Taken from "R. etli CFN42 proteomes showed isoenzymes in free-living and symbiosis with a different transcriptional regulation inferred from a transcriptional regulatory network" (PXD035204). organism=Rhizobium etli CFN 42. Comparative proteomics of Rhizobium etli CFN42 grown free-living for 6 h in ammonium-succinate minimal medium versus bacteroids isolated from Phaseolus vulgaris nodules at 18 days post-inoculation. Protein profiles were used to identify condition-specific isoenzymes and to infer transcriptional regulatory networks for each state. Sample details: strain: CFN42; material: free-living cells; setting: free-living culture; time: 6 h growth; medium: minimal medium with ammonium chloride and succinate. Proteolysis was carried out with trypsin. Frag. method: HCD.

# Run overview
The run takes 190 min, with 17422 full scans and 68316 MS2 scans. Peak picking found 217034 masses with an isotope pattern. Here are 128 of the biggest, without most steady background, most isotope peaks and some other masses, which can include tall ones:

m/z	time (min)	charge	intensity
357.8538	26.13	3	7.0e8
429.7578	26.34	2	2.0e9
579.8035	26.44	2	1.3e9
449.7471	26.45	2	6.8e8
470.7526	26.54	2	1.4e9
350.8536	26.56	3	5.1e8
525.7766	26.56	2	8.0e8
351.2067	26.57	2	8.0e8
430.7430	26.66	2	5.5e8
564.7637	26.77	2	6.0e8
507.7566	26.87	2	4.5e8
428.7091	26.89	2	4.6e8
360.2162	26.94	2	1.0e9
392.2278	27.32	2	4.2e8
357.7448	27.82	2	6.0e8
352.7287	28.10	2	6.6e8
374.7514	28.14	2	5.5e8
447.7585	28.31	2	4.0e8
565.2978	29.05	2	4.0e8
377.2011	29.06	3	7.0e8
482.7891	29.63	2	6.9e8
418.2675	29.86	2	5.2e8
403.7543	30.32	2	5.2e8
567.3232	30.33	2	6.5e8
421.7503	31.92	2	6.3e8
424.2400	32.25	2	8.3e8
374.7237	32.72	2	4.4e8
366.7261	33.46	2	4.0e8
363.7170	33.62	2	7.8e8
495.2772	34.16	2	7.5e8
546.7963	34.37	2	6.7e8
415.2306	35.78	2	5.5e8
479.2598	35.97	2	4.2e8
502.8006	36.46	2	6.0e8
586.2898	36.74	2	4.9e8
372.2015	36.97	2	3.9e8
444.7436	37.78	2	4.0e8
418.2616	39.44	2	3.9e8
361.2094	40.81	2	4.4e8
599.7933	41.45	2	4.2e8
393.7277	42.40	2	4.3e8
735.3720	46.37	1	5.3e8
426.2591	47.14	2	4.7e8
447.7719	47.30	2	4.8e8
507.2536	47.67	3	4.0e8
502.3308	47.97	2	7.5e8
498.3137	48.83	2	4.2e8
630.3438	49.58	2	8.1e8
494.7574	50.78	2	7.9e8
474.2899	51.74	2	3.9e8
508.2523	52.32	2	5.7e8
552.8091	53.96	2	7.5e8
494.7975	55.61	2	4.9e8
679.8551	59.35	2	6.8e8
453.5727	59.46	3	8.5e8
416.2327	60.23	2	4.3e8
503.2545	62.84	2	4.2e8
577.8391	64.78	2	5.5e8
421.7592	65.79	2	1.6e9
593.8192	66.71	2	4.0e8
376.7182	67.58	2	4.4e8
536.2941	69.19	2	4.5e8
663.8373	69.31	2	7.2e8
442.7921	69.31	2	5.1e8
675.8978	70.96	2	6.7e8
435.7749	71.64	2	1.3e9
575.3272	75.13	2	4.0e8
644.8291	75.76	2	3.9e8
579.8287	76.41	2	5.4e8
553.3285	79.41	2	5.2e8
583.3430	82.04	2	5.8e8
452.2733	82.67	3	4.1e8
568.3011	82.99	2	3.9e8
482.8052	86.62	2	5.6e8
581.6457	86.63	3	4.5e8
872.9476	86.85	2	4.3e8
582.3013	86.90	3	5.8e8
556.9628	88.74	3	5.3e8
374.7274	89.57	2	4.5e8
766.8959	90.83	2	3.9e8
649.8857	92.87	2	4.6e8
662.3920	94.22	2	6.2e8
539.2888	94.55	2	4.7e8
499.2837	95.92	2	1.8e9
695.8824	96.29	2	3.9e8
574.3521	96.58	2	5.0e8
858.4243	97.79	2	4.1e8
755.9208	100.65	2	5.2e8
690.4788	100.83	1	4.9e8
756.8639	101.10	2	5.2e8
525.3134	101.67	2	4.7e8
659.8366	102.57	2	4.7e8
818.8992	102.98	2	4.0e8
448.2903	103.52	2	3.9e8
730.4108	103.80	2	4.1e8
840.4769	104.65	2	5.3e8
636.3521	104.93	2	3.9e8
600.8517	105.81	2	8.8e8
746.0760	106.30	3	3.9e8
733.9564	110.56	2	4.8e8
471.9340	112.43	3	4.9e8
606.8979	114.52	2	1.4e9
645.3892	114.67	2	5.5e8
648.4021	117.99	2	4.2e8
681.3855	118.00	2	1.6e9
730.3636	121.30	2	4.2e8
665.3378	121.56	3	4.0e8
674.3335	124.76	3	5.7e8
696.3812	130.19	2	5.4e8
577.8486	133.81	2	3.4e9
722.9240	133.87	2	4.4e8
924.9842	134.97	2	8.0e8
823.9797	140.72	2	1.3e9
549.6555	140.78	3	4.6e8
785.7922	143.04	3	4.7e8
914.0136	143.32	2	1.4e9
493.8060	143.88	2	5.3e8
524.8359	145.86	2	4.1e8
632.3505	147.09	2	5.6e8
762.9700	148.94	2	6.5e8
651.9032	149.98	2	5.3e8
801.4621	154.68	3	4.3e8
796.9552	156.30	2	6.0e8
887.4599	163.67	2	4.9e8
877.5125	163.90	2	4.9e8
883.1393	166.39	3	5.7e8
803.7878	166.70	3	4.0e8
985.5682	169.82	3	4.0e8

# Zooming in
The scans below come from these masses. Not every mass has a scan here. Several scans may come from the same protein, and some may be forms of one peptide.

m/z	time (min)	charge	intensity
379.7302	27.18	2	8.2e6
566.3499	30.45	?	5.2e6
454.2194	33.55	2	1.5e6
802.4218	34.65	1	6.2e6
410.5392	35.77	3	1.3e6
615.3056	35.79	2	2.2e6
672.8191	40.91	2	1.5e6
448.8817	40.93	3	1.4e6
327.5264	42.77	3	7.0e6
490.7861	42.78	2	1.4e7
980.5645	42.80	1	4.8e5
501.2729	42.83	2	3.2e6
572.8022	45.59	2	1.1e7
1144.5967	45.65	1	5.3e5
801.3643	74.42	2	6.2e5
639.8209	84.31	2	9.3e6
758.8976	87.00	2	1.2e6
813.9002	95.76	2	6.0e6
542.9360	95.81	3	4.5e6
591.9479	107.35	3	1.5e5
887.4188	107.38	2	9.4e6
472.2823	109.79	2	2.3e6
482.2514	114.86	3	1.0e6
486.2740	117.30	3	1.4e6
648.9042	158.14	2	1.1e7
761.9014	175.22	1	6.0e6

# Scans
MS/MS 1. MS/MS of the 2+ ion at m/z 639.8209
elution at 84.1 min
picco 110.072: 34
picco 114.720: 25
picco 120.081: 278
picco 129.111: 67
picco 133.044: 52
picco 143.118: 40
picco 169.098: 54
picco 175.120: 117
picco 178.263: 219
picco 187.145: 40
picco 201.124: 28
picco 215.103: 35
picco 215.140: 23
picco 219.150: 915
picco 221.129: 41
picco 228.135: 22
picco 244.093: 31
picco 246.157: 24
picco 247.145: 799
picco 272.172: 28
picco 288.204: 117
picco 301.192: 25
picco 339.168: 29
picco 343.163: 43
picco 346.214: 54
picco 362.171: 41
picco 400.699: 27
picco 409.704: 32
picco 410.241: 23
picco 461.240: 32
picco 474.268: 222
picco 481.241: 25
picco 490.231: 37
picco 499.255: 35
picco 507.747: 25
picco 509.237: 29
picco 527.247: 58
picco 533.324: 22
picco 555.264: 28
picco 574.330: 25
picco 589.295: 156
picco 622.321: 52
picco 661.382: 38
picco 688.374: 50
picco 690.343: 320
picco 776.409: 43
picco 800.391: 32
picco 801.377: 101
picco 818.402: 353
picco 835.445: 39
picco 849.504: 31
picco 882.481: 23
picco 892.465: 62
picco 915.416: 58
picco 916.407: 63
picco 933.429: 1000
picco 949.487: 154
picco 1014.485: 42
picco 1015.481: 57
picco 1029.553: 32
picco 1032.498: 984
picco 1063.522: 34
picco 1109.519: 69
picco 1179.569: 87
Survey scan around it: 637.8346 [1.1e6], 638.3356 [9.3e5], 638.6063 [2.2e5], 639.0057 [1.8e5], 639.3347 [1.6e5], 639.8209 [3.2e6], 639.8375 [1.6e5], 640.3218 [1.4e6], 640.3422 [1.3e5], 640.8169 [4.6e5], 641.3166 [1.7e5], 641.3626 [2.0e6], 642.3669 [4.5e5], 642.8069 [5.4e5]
Candidate: VFVDQTDGELR (prob. 0.99)
From: histidine kinase (RHE_CH02539, Q2K772)
Annotated peaks:
120.081 → F immonium
175.120 → y1
215.103 → internal VD
219.150 → a2
244.093 → internal DQ
247.145 → b2
288.204 → y2
343.163 → internal VDQ
346.214 → b3
362.171 → internal FVD
400.699 → y7-H2O^2
409.704 → y7^2
461.240 → b4
474.268 → y4
490.231 → internal FVDQ
507.747 → y9-H2O^2
589.295 → b5
690.343 → b6
800.391 → y7-H2O
801.377 → y7-NH3
818.402 → y7
915.416 → y8-H2O
916.407 → y8-NH3
933.429 → y8
1014.485 → y9-H2O
1015.481 → y9-NH3
1032.498 → y9
1179.569 → y10

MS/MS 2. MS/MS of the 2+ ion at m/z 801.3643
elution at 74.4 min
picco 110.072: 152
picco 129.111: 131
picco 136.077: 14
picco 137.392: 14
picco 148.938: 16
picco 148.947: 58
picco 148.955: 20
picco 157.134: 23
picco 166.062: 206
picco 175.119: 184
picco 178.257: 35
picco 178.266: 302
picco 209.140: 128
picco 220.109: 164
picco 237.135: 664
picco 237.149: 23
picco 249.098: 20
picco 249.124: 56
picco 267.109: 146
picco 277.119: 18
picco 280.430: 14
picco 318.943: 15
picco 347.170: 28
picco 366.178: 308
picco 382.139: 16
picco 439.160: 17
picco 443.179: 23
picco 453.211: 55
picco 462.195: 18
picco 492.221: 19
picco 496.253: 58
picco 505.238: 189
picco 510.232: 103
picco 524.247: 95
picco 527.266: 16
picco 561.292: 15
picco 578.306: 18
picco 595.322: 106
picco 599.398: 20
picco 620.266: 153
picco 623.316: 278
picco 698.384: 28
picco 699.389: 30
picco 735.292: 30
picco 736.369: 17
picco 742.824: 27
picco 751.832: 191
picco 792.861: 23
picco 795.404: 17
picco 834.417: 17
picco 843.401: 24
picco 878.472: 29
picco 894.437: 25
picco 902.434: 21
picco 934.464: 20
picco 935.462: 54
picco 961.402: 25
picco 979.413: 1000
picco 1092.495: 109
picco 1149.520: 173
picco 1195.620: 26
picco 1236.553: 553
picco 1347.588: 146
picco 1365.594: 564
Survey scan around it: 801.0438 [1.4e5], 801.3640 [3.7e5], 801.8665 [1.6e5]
Candidate: VHESGLPFDDASGDR (prob. 0.99)
From: Probable uracil-DNA glycosylase protein (RHE_CH02439, Q2K7H0)
Annotated peaks:
110.072 → H immonium
175.119 → y1
209.140 → a2
237.135 → b2
249.098 → internal HE-H2O
267.109 → internal HE
347.170 → y3
366.178 → b3
453.211 → b4
492.221 → b5-H2O
505.238 → y5
510.232 → b5
595.322 → a6
620.266 → y6
623.316 → b6
735.292 → y7
742.824 → y14-H2O^2
751.832 → y14^2
961.402 → y9-H2O
979.413 → y9
1092.495 → y10
1149.520 → y11
1236.553 → y12
1347.588 → y13-H2O
1365.594 → y13

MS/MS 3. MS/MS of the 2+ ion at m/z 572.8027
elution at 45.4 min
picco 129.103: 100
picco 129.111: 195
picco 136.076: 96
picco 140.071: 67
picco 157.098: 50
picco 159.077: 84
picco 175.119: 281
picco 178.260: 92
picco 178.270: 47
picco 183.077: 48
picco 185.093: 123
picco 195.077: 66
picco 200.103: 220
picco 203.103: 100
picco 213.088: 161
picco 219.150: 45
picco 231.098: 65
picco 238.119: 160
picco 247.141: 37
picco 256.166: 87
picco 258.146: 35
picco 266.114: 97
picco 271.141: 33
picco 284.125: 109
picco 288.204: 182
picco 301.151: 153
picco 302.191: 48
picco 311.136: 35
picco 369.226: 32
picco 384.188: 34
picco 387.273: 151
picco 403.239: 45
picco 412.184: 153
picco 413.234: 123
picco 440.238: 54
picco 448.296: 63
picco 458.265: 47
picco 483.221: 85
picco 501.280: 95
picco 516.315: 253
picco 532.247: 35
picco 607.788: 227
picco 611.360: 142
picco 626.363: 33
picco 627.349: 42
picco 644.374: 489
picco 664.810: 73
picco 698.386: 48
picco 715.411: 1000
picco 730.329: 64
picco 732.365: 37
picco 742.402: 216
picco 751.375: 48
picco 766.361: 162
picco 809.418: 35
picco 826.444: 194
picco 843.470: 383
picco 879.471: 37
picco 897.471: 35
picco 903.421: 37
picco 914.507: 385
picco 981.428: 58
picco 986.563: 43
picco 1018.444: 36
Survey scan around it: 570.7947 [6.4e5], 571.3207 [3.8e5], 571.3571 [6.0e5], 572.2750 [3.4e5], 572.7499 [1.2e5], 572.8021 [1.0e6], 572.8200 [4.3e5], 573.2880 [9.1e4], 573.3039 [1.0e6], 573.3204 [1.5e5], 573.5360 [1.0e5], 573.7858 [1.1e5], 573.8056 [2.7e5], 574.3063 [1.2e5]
Candidate: ETAQAQEVIR (prob. 0.99)
From: histidine kinase (RHE_CH02539, Q2K772)
Annotated peaks:
175.119 → y1
200.103 → internal AQ
203.103 → a2
213.088 → b2-H2O
231.098 → b2
271.141 → internal AQA
284.125 → b3-H2O
288.204 → y2
301.151 → internal TAQ
387.273 → y3
412.184 → b4-H2O
413.234 → y7-H2O^2
483.221 → b5-H2O
516.315 → y4
626.363 → y5-H2O
627.349 → y5-NH3
644.374 → y5
698.386 → y6-NH3
715.411 → y6
826.444 → y7-NH3
843.470 → y7
914.507 → y8

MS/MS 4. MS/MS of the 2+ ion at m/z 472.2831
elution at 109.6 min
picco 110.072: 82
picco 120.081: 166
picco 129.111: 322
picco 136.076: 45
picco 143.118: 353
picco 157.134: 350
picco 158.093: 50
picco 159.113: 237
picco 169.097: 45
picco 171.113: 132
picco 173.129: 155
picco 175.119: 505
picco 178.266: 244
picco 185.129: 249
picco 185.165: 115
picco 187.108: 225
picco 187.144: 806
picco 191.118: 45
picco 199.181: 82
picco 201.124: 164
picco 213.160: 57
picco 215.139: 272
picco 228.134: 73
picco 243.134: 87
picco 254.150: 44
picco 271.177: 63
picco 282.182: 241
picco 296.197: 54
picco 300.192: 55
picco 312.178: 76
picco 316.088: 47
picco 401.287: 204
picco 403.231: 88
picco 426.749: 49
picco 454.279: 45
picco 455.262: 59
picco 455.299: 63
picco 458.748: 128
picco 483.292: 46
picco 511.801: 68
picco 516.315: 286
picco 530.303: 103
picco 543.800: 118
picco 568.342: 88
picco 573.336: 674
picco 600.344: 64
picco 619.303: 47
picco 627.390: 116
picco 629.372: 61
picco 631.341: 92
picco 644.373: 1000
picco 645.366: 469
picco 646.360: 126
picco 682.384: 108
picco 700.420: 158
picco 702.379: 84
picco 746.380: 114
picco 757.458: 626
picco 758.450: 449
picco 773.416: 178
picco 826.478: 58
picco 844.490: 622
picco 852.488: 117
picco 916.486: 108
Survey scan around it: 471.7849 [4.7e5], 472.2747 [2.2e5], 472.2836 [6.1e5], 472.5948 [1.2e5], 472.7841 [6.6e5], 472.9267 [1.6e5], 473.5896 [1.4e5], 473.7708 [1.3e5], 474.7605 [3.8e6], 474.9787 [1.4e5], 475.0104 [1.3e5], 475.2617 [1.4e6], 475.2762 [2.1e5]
Candidate: VSLAGDLLR (prob. 0.99)
From: Hypothetical conserved protein (RHE_PF00298, Q2JYZ8)
Annotated peaks:
157.134 → internal LA-CO
158.093 → y1-NH3
159.113 → a2
169.097 → b2-H2O
173.129 → internal SL-CO
175.119 → y1
185.129 → internal LA
187.108 → b2
201.124 → internal SL
271.177 → y2-NH3
282.182 → b3-H2O
300.192 → b3
401.287 → y3
516.315 → y4
573.336 → y5
644.373 → y6
757.458 → y7
826.478 → y8-H2O
844.490 → y8

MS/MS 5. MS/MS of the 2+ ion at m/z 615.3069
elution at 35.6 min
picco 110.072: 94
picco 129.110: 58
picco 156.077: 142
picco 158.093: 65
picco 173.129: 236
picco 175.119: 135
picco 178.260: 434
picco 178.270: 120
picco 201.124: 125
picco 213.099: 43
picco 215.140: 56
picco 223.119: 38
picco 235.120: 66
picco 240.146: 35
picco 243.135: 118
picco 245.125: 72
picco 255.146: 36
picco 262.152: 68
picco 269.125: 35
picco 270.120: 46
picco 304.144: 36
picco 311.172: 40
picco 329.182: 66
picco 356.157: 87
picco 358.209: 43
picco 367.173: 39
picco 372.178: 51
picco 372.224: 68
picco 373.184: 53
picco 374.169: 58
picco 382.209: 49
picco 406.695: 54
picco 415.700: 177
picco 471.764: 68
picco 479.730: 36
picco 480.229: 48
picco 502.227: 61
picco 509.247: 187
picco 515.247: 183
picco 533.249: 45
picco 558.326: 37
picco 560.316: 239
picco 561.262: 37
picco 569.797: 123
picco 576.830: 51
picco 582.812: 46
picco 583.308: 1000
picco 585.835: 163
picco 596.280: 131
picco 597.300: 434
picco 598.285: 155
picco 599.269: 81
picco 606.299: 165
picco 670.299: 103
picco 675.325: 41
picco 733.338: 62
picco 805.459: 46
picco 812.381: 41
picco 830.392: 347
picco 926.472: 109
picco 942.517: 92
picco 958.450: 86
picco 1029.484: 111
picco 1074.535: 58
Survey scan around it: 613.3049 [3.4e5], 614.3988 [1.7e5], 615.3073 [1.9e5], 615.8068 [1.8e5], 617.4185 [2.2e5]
Candidate: SIAGAPHSPAAGGH (prob. 0.99)
From: Hypothetical conserved protein (RHE_PF00298, Q2JYZ8)
Annotated peaks:
110.072 → H immonium
156.077 → y1
173.129 → a2
201.124 → b2
213.099 → y2
270.120 → y3
311.172 → b4-H2O
329.182 → b4
367.173 → y8^2
382.209 → b5-H2O
406.695 → y9-H2O^2
415.700 → y9^2
479.730 → y11^2
509.247 → y6
515.247 → y12^2
596.280 → y7
606.299 → precursor-H2O^2
733.338 → y8
812.381 → y9-H2O
830.392 → y9
958.450 → y11
1029.484 → y12
1074.535 → b13

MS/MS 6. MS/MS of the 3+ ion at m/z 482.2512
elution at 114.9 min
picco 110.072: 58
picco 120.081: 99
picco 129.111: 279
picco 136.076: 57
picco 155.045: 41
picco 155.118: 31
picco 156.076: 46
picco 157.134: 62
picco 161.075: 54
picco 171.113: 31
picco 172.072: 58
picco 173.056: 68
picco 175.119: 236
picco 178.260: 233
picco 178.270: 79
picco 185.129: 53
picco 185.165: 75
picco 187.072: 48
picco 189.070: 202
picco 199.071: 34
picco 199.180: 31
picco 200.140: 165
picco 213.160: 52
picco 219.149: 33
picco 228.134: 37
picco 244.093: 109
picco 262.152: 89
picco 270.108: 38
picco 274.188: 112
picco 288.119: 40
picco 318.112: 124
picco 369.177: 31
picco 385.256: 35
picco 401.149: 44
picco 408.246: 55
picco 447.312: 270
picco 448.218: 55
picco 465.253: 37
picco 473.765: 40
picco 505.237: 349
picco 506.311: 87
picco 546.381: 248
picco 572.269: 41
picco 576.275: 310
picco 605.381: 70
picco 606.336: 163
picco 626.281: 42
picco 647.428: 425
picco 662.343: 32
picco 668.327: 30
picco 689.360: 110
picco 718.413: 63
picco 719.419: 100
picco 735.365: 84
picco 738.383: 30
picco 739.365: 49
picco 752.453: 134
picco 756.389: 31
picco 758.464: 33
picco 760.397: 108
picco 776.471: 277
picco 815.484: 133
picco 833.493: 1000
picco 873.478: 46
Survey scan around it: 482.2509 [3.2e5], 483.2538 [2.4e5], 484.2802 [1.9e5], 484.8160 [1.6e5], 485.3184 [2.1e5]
Candidate: GNASEIIALAGGESR (prob. 0.99)
From: Hydroxyethylthiazole kinase (thiM, Q2K0X8)
Annotated peaks:
155.045 → b2-NH3
172.072 → b2
175.119 → y1
244.093 → internal GGE
262.152 → y2
270.108 → internal ASE-H2O
288.119 → internal ASE
448.218 → y4
505.237 → y5
572.269 → b6
576.275 → y6
668.327 → b7-NH3
689.360 → y7
738.383 → b8-H2O
739.365 → b8-NH3
756.389 → b8
760.397 → y8
873.478 → y9

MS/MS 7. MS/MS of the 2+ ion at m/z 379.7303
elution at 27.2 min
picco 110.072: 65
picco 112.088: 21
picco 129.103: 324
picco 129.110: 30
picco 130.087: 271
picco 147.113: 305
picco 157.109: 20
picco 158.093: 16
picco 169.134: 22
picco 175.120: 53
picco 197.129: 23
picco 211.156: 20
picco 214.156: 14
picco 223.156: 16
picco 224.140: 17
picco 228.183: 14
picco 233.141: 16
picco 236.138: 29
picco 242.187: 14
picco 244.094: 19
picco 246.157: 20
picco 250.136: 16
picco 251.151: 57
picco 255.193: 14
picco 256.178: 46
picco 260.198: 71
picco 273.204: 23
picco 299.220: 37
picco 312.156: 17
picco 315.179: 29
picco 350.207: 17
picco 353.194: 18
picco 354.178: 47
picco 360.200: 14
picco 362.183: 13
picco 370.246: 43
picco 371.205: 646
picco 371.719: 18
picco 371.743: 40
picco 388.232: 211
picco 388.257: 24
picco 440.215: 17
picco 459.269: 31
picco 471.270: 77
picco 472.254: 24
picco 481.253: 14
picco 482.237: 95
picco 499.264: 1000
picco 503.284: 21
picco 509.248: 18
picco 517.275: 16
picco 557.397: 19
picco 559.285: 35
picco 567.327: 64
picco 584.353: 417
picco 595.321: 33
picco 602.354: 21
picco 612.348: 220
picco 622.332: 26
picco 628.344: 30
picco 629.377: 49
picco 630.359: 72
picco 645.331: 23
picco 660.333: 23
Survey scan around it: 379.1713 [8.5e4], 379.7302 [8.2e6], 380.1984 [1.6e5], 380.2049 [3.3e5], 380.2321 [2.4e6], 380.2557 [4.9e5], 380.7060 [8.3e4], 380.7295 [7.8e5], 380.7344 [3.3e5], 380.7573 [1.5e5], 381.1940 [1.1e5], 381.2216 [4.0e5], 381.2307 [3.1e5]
Candidate: not identified

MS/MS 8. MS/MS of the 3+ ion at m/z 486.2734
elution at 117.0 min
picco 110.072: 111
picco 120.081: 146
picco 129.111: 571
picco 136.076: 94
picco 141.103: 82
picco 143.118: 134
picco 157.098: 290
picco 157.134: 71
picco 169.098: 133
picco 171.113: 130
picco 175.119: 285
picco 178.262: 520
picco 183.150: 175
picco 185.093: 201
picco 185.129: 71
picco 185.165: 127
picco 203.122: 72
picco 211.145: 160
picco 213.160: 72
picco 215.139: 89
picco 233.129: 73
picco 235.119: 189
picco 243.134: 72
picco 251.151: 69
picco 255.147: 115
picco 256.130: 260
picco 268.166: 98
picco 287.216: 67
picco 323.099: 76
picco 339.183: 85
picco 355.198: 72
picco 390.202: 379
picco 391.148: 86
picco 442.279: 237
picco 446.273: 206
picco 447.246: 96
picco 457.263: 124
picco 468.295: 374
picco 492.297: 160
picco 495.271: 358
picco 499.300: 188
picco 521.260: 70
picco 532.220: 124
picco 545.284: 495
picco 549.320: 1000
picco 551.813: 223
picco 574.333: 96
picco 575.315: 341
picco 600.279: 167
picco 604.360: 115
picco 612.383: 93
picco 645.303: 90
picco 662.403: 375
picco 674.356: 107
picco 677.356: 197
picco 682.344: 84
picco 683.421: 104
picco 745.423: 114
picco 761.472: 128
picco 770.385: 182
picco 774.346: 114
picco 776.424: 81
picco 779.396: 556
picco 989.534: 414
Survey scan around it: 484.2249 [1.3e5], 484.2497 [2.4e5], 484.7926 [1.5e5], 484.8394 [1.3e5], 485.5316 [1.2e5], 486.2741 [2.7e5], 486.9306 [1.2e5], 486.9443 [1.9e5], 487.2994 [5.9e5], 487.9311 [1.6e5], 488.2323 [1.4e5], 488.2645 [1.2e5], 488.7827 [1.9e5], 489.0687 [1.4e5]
Candidate: SPAVLPLPHPSWR (prob. 0.99)
From: Probable uracil-DNA glycosylase protein (RHE_CH02439, Q2K7H0)
Annotated peaks:
110.072 → H immonium
157.098 → a2
175.119 → y1
185.093 → b2
256.130 → b3
268.166 → internal PAV
355.198 → b4
390.202 → y6^2
457.263 → y12^3
495.271 → y8^2
545.284 → y4
551.813 → y9^2
682.344 → y5
779.396 → y6
989.534 → y8
Another precursor seems to contribute: HIAYDIGIEGLTR (3+, m/z 486.60): b2 251.151, y4 446.273, y5 575.315, b5 600.279, y7 745.423, b7 770.385

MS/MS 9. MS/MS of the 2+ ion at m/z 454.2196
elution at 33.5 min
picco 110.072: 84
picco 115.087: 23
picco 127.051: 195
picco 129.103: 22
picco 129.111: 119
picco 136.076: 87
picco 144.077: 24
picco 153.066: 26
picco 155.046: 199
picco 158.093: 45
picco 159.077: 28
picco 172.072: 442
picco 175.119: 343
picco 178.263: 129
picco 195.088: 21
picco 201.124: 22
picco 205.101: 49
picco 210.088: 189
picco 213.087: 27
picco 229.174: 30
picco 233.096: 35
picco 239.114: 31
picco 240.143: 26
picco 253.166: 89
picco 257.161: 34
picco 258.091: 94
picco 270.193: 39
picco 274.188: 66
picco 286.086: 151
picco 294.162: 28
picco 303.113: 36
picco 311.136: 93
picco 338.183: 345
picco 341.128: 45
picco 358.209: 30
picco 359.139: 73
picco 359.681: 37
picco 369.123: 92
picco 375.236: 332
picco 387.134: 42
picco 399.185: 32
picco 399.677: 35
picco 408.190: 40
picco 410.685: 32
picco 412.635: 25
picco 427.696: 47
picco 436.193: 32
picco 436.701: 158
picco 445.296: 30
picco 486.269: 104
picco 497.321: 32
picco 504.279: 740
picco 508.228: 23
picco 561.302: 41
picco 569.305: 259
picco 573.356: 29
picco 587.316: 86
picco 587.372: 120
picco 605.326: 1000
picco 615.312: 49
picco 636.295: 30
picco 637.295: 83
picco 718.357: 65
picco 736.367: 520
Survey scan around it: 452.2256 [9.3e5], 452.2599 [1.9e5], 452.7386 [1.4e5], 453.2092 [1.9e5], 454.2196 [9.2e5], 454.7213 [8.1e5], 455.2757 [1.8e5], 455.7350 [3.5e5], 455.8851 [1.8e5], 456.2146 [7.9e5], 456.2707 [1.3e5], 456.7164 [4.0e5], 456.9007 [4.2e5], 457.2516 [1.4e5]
Candidate: GNMTETVR (prob. 0.99)
From: Probable uracil-DNA glycosylase protein (RHE_CH02439, Q2K7H0)
Annotated peaks:
144.077 → a2
155.046 → b2-NH3
158.093 → y1-NH3
172.072 → b2
175.119 → y1
201.124 → internal TV
205.101 → internal MT-CO
233.096 → internal MT
257.161 → y2-NH3
274.188 → y2
286.086 → b3-NH3
294.162 → y5-H2O^2
303.113 → b3
358.209 → y3-NH3
359.681 → y6-H2O^2
375.236 → y3
387.134 → b4-NH3
486.269 → y4-H2O
504.279 → y4
587.316 → y5-H2O
605.326 → y5
718.357 → y6-H2O
736.367 → y6

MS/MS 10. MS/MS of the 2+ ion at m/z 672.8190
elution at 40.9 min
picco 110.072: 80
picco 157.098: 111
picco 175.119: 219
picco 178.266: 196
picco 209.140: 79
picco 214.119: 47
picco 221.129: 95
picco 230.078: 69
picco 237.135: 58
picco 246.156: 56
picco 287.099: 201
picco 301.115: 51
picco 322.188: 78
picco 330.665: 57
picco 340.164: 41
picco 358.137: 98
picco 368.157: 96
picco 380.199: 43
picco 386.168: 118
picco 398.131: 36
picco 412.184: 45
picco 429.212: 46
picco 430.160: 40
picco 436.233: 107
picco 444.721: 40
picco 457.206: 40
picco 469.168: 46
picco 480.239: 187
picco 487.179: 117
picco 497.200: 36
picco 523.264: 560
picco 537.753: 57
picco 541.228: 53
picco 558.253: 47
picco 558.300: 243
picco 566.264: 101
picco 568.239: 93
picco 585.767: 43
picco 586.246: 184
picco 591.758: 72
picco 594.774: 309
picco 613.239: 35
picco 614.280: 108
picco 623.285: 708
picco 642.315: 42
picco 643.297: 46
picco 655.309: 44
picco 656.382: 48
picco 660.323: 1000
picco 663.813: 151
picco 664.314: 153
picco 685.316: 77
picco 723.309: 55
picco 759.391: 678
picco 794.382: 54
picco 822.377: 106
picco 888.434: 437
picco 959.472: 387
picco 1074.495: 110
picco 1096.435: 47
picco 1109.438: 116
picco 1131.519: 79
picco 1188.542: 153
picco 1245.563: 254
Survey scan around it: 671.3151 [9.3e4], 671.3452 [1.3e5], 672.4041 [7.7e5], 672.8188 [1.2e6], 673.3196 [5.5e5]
Candidate: VGGGDAEVHSNFR (prob. 0.99)
From: Hypothetical conserved protein (RHE_PF00298, Q2JYZ8)
Annotated peaks:
110.072 → H immonium
157.098 → b2
175.119 → y1
209.140 → internal VH-CO
214.119 → b3
230.078 → internal GGD
237.135 → internal VH
287.099 → internal GGGD
301.115 → internal GGDA
322.188 → y2
368.157 → b5-H2O
380.199 → y6^2
386.168 → b5
429.212 → a6
436.233 → y3
444.721 → y7^2
457.206 → b6
480.239 → y8^2
523.264 → y4
537.753 → y9^2
558.253 → a7
566.264 → y10^2
568.239 → b7-H2O
585.767 → b12^2
586.246 → b7
594.774 → y11^2
614.280 → y12-H2O^2
623.285 → y12^2
642.315 → y5-H2O
643.297 → y5-NH3
660.323 → y5
663.813 → precursor-H2O^2
664.314 → precursor-H2O^2 13C
685.316 → b8
759.391 → y6
794.382 → a9
822.377 → b9
888.434 → y7
959.472 → y8
1074.495 → y9
1131.519 → y10
1188.542 → y11
1245.563 → y12

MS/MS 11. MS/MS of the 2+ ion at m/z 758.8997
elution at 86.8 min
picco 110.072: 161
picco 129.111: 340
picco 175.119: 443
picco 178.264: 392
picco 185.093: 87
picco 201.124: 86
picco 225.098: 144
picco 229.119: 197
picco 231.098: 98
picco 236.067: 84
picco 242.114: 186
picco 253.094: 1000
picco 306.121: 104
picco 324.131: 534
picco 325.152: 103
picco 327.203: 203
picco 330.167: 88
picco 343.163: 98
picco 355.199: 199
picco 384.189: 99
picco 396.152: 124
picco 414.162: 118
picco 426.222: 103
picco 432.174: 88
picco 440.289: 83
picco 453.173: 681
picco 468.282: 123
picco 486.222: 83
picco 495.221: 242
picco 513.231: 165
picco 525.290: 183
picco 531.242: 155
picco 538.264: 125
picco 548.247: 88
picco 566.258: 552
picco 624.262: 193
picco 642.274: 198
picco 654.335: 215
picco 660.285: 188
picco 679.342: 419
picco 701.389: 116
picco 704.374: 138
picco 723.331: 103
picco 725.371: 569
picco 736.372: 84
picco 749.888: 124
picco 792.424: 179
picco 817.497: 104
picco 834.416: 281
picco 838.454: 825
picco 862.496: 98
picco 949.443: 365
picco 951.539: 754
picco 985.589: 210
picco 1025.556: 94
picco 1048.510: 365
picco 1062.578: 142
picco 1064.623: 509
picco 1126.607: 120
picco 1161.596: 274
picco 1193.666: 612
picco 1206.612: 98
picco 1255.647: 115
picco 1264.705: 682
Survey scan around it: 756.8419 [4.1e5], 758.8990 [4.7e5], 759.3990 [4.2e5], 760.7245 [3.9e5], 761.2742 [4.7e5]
Candidate: DHAELLLAEVNHR (prob. 0.99)
From: histidine kinase (RHE_CH02539, Q2K772)
Annotated peaks:
110.072 → H immonium
175.119 → y1
201.124 → internal EV-CO
225.098 → a2
229.119 → internal EV
253.094 → b2
306.121 → b3-H2O
324.131 → b3
325.152 → internal EVN-H2O
343.163 → internal EVN
426.222 → y3
453.173 → b4
525.290 → y4
538.264 → a5
548.247 → b5-H2O
566.258 → b5
654.335 → y5
679.342 → b6
701.389 → y12^2
725.371 → y6
749.888 → precursor-H2O^2
792.424 → b7
838.454 → y7
951.539 → y8
1064.623 → y9
1193.666 → y10
1264.705 → y11

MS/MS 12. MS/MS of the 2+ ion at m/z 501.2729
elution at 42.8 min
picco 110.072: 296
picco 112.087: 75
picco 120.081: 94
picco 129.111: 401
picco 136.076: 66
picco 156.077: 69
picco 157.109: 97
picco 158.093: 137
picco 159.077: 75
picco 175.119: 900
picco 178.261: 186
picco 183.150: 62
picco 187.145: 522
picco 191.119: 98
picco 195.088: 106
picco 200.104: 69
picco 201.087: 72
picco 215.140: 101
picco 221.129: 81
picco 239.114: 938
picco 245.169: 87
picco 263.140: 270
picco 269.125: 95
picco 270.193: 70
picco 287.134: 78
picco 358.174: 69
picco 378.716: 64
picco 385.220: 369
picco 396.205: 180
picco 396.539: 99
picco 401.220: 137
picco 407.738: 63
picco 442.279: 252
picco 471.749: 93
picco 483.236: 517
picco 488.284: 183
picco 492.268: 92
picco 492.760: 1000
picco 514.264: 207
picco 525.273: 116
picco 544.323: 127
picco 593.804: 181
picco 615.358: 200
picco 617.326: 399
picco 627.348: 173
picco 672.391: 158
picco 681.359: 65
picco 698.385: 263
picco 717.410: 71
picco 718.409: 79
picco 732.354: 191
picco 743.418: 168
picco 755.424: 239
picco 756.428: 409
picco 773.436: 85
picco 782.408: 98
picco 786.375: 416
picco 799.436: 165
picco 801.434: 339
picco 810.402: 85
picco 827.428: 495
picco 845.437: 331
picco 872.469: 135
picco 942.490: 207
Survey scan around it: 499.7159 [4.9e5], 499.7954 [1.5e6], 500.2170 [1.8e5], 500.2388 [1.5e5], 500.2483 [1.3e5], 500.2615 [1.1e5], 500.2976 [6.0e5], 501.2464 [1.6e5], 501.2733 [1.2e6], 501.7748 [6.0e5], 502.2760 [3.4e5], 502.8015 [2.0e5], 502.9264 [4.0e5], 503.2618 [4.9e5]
Candidate: RLDELAER (prob. 0.99)
From: Hypothetical conserved protein (RHE_PF00298, Q2JYZ8)
Annotated peaks:
112.087 → R-NH3 immonium
157.109 → y1-H2O
158.093 → y1-NH3
175.119 → y1
270.193 → b2
287.134 → y2-NH3
358.174 → y3-NH3
385.220 → b3
488.284 → y4
492.268 → precursor-H2O^2
492.760 → precursor-NH3^2
514.264 → b4
617.326 → y5
627.348 → b5
681.359 → b6-NH3
698.385 → b6
732.354 → y6
799.436 → a7
810.402 → b7-NH3
827.428 → b7
845.437 → y7

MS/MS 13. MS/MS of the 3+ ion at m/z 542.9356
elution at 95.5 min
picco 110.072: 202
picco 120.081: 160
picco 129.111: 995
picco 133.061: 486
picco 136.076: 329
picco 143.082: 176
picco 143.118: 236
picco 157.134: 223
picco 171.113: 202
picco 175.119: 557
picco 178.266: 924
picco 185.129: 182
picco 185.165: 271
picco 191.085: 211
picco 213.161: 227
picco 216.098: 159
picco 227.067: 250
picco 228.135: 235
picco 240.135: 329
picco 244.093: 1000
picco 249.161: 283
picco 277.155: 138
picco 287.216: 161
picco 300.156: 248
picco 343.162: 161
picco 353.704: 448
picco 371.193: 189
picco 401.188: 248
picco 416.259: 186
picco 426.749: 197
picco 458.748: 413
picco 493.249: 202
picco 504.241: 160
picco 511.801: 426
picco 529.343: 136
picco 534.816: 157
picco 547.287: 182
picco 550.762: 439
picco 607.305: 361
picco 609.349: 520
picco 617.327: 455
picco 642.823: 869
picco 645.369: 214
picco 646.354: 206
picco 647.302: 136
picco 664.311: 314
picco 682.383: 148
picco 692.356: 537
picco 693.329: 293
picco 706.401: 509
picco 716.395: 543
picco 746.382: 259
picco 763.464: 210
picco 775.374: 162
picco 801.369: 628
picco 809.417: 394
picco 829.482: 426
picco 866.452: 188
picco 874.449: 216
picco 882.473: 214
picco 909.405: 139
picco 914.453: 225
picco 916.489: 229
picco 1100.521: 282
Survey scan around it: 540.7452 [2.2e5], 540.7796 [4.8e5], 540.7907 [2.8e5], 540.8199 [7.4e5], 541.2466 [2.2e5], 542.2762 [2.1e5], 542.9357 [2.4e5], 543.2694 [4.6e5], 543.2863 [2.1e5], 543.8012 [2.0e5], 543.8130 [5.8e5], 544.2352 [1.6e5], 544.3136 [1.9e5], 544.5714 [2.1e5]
Candidate: DQVAIDALHETQMR (prob. 0.99)
From: histidine kinase (RHE_CH02539, Q2K772)
Annotated peaks:
110.072 → H immonium
175.119 → y1
216.098 → a2
227.067 → b2-NH3
244.093 → b2
300.156 → internal AID
343.162 → b3
371.193 → internal AIDA
401.188 → y6^2
493.249 → y8^2
550.762 → y9^2
607.305 → y10^2
642.823 → y11^2
664.311 → y5
692.356 → y12^2
801.369 → y6
914.453 → y7
1100.521 → y9

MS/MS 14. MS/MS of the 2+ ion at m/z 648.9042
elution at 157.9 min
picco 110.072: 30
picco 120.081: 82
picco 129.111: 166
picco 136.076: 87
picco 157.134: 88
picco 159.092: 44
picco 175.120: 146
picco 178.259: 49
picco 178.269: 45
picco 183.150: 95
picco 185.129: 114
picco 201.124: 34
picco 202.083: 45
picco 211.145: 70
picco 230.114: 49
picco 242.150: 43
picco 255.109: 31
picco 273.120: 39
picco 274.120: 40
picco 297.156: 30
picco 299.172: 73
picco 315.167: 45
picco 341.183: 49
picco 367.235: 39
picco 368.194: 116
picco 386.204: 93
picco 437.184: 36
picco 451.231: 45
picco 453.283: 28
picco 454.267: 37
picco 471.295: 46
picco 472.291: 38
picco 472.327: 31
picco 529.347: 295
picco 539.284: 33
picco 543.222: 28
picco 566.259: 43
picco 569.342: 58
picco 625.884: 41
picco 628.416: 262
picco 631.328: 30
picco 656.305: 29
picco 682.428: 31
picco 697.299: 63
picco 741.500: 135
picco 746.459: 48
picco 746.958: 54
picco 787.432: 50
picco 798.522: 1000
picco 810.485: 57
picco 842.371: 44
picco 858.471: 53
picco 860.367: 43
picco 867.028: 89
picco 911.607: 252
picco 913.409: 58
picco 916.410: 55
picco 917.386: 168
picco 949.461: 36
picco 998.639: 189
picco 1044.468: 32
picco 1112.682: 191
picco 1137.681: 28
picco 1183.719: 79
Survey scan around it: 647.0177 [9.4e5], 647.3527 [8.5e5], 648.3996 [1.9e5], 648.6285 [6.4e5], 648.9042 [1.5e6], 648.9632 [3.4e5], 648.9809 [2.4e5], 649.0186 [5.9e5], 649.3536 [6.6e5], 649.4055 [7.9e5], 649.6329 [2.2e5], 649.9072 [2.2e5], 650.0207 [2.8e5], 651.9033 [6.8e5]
Candidate: IANSLGLVGALIR (prob. 0.99)
From: histidine kinase (RHE_CH02539, Q2K772)
Annotated peaks:
157.134 → a2
175.120 → y1
185.129 → b2
201.124 → internal SL
202.083 → internal NS
242.150 → internal GAL
255.109 → internal ANS-H2O
273.120 → internal ANS
297.156 → internal NSL-H2O
299.172 → b3
315.167 → internal NSL
368.194 → b4-H2O
386.204 → b4
472.327 → y4
529.347 → y5
539.284 → b6-NH3
628.416 → y6
741.500 → y7
798.522 → y8
911.607 → y9
998.639 → y10
1112.682 → y11
1183.719 → y12

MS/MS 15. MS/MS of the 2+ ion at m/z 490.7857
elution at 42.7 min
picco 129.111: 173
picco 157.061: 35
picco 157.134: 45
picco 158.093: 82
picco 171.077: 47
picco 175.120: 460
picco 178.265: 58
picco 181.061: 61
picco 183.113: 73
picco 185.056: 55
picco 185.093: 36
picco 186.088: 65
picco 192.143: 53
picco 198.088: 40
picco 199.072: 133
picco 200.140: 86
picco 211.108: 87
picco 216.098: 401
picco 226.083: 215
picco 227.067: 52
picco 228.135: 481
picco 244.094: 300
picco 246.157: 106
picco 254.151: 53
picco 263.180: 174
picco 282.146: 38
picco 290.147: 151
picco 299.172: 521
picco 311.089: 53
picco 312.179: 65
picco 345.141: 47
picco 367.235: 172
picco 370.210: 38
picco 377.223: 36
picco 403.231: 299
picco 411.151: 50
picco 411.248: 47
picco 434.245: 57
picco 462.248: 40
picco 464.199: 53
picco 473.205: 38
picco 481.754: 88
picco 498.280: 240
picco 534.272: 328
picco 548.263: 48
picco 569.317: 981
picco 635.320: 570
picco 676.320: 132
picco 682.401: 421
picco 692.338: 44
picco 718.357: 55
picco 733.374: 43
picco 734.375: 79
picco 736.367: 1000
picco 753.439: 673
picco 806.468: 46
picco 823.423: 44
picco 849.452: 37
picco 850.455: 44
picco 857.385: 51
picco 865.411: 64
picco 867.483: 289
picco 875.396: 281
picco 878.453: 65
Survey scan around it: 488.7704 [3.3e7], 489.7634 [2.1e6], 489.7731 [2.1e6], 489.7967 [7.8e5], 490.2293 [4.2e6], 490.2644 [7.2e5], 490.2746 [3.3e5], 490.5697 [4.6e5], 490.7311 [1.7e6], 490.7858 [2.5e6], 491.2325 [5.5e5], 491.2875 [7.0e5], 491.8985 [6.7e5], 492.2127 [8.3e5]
Candidate: INAIASVHR (prob. 0.99)
From: histidine kinase (RHE_CH02539, Q2K772)
Annotated peaks:
158.093 → y1-NH3
175.120 → y1
186.088 → internal NA
200.140 → a2
211.108 → b2-NH3
228.135 → b2
282.146 → b3-NH3
299.172 → b3
312.179 → y2
370.210 → internal NAIA
377.223 → y7^2
411.248 → y3
434.245 → y8^2
498.280 → y4
569.317 → y5
682.401 → y6
753.439 → y7
850.455 → y8-NH3
867.483 → y8
Another precursor seems to contribute: NETTMIDR (2+, m/z 490.23): b2 244.094, y2 290.147, b3 345.141, y3 403.231, y4 534.272, y5 635.320, y6 736.367, y7 865.411

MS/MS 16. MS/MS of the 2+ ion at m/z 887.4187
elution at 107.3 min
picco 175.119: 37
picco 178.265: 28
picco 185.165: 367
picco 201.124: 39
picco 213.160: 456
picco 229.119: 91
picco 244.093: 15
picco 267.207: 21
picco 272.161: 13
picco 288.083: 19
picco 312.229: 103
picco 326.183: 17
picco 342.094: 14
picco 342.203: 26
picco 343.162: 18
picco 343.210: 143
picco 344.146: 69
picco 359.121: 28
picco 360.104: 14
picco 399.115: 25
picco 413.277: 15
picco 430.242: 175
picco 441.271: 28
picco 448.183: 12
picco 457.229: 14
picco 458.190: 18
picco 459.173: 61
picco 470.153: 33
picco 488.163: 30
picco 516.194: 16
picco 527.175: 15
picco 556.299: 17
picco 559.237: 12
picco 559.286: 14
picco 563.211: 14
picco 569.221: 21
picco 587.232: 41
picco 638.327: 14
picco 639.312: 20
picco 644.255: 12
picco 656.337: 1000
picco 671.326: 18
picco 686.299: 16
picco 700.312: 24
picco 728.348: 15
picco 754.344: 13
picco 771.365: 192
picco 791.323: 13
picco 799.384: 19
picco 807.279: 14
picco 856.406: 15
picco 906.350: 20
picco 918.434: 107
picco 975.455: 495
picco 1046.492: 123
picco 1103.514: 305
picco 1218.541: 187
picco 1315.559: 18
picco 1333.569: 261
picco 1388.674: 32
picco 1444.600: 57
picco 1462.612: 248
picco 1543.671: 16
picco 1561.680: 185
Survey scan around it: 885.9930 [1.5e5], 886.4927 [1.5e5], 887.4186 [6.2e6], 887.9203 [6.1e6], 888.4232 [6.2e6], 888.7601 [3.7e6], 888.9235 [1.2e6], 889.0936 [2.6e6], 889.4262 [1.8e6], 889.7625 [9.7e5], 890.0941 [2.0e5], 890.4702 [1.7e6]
Candidate: VIVEDDGAGFDPESPAR (prob. 0.99)
From: histidine kinase (RHE_CH02539, Q2K772)
Annotated peaks:
175.119 → y1
185.165 → a2
201.124 → internal VE-CO
213.160 → b2
229.119 → internal VE
244.093 → internal DGA
288.083 → internal DDG
312.229 → b3
326.183 → y3-NH3
342.094 → internal EDD-H2O
342.203 → internal IVE
343.210 → y3
344.146 → internal VED
359.121 → internal DDGA
360.104 → internal EDD
413.277 → a4
430.242 → y4
441.271 → b4
457.229 → internal IVED
459.173 → internal VEDD
556.299 → b5
559.286 → y5
638.327 → y6-H2O
639.312 → y6-NH3
656.337 → y6
671.326 → b6
728.348 → b7
754.344 → y7-NH3
771.365 → y7
799.384 → b8
856.406 → b9
918.434 → y8
975.455 → y9
1046.492 → y10
1103.514 → y11
1218.541 → y12
1315.559 → y13-H2O
1333.569 → y13
1444.600 → y14-H2O
1462.612 → y14
1543.671 → y15-H2O
1561.680 → y15

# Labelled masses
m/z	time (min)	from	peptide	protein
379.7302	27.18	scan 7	unassigned	-
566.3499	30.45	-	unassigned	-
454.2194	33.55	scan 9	GNMTETVR	Probable uracil-DNA glycosylase protein (Q2K7H0)
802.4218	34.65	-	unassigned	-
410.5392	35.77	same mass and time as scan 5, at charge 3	SIAGAPHSPAAGGH	Hypothetical conserved protein (Q2JYZ8)
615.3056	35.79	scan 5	SIAGAPHSPAAGGH	Hypothetical conserved protein (Q2JYZ8)
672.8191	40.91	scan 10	VGGGDAEVHSNFR	Hypothetical conserved protein (Q2JYZ8)
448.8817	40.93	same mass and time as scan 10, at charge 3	VGGGDAEVHSNFR	Hypothetical conserved protein (Q2JYZ8)
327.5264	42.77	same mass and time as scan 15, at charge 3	INAIASVHR	histidine kinase (Q2K772)
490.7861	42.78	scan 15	INAIASVHR	histidine kinase (Q2K772)
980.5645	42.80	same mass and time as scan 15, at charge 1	INAIASVHR	histidine kinase (Q2K772)
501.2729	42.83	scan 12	RLDELAER	Hypothetical conserved protein (Q2JYZ8)
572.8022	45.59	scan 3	ETAQAQEVIR	histidine kinase (Q2K772)
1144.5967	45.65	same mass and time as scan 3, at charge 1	ETAQAQEVIR	histidine kinase (Q2K772)
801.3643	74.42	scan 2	VHESGLPFDDASGDR	Probable uracil-DNA glycosylase protein (Q2K7H0)
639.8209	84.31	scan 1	VFVDQTDGELR	histidine kinase (Q2K772)
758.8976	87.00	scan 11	DHAELLLAEVNHR	histidine kinase (Q2K772)
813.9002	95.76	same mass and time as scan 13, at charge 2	DQVAIDALHETQMR	histidine kinase (Q2K772)
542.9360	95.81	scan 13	DQVAIDALHETQMR	histidine kinase (Q2K772)
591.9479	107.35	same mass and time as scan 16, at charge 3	VIVEDDGAGFDPESPAR	histidine kinase (Q2K772)
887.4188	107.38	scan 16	VIVEDDGAGFDPESPAR	histidine kinase (Q2K772)
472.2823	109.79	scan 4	VSLAGDLLR	Hypothetical conserved protein (Q2JYZ8)
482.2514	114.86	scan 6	GNASEIIALAGGESR	thiM
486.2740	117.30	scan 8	SPAVLPLPHPSWR	Probable uracil-DNA glycosylase protein (Q2K7H0)
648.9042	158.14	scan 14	IANSLGLVGALIR	histidine kinase (Q2K772)
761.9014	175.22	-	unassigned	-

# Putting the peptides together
- Scans 1, 3, 11, 13, 14, 15 and 16: 7 peptides of histidine kinase (RHE_CH02539, Q2K772). These scans cover residues 96-105, 109-134, 142-164 and 244-271 of its 312 residues.
- Scans 2, 8 and 9: 3 peptides of Probable uracil-DNA glycosylase protein (RHE_CH02439, Q2K7H0). These scans cover residues 59-73, 152-159 and 170-182 of its 210 residues.
- Scans 4, 5, 10 and 12: 4 peptides of Hypothetical conserved protein (RHE_PF00298, Q2JYZ8). These scans cover residues 142-154, 301-317 and 407-420 of its 420 residues.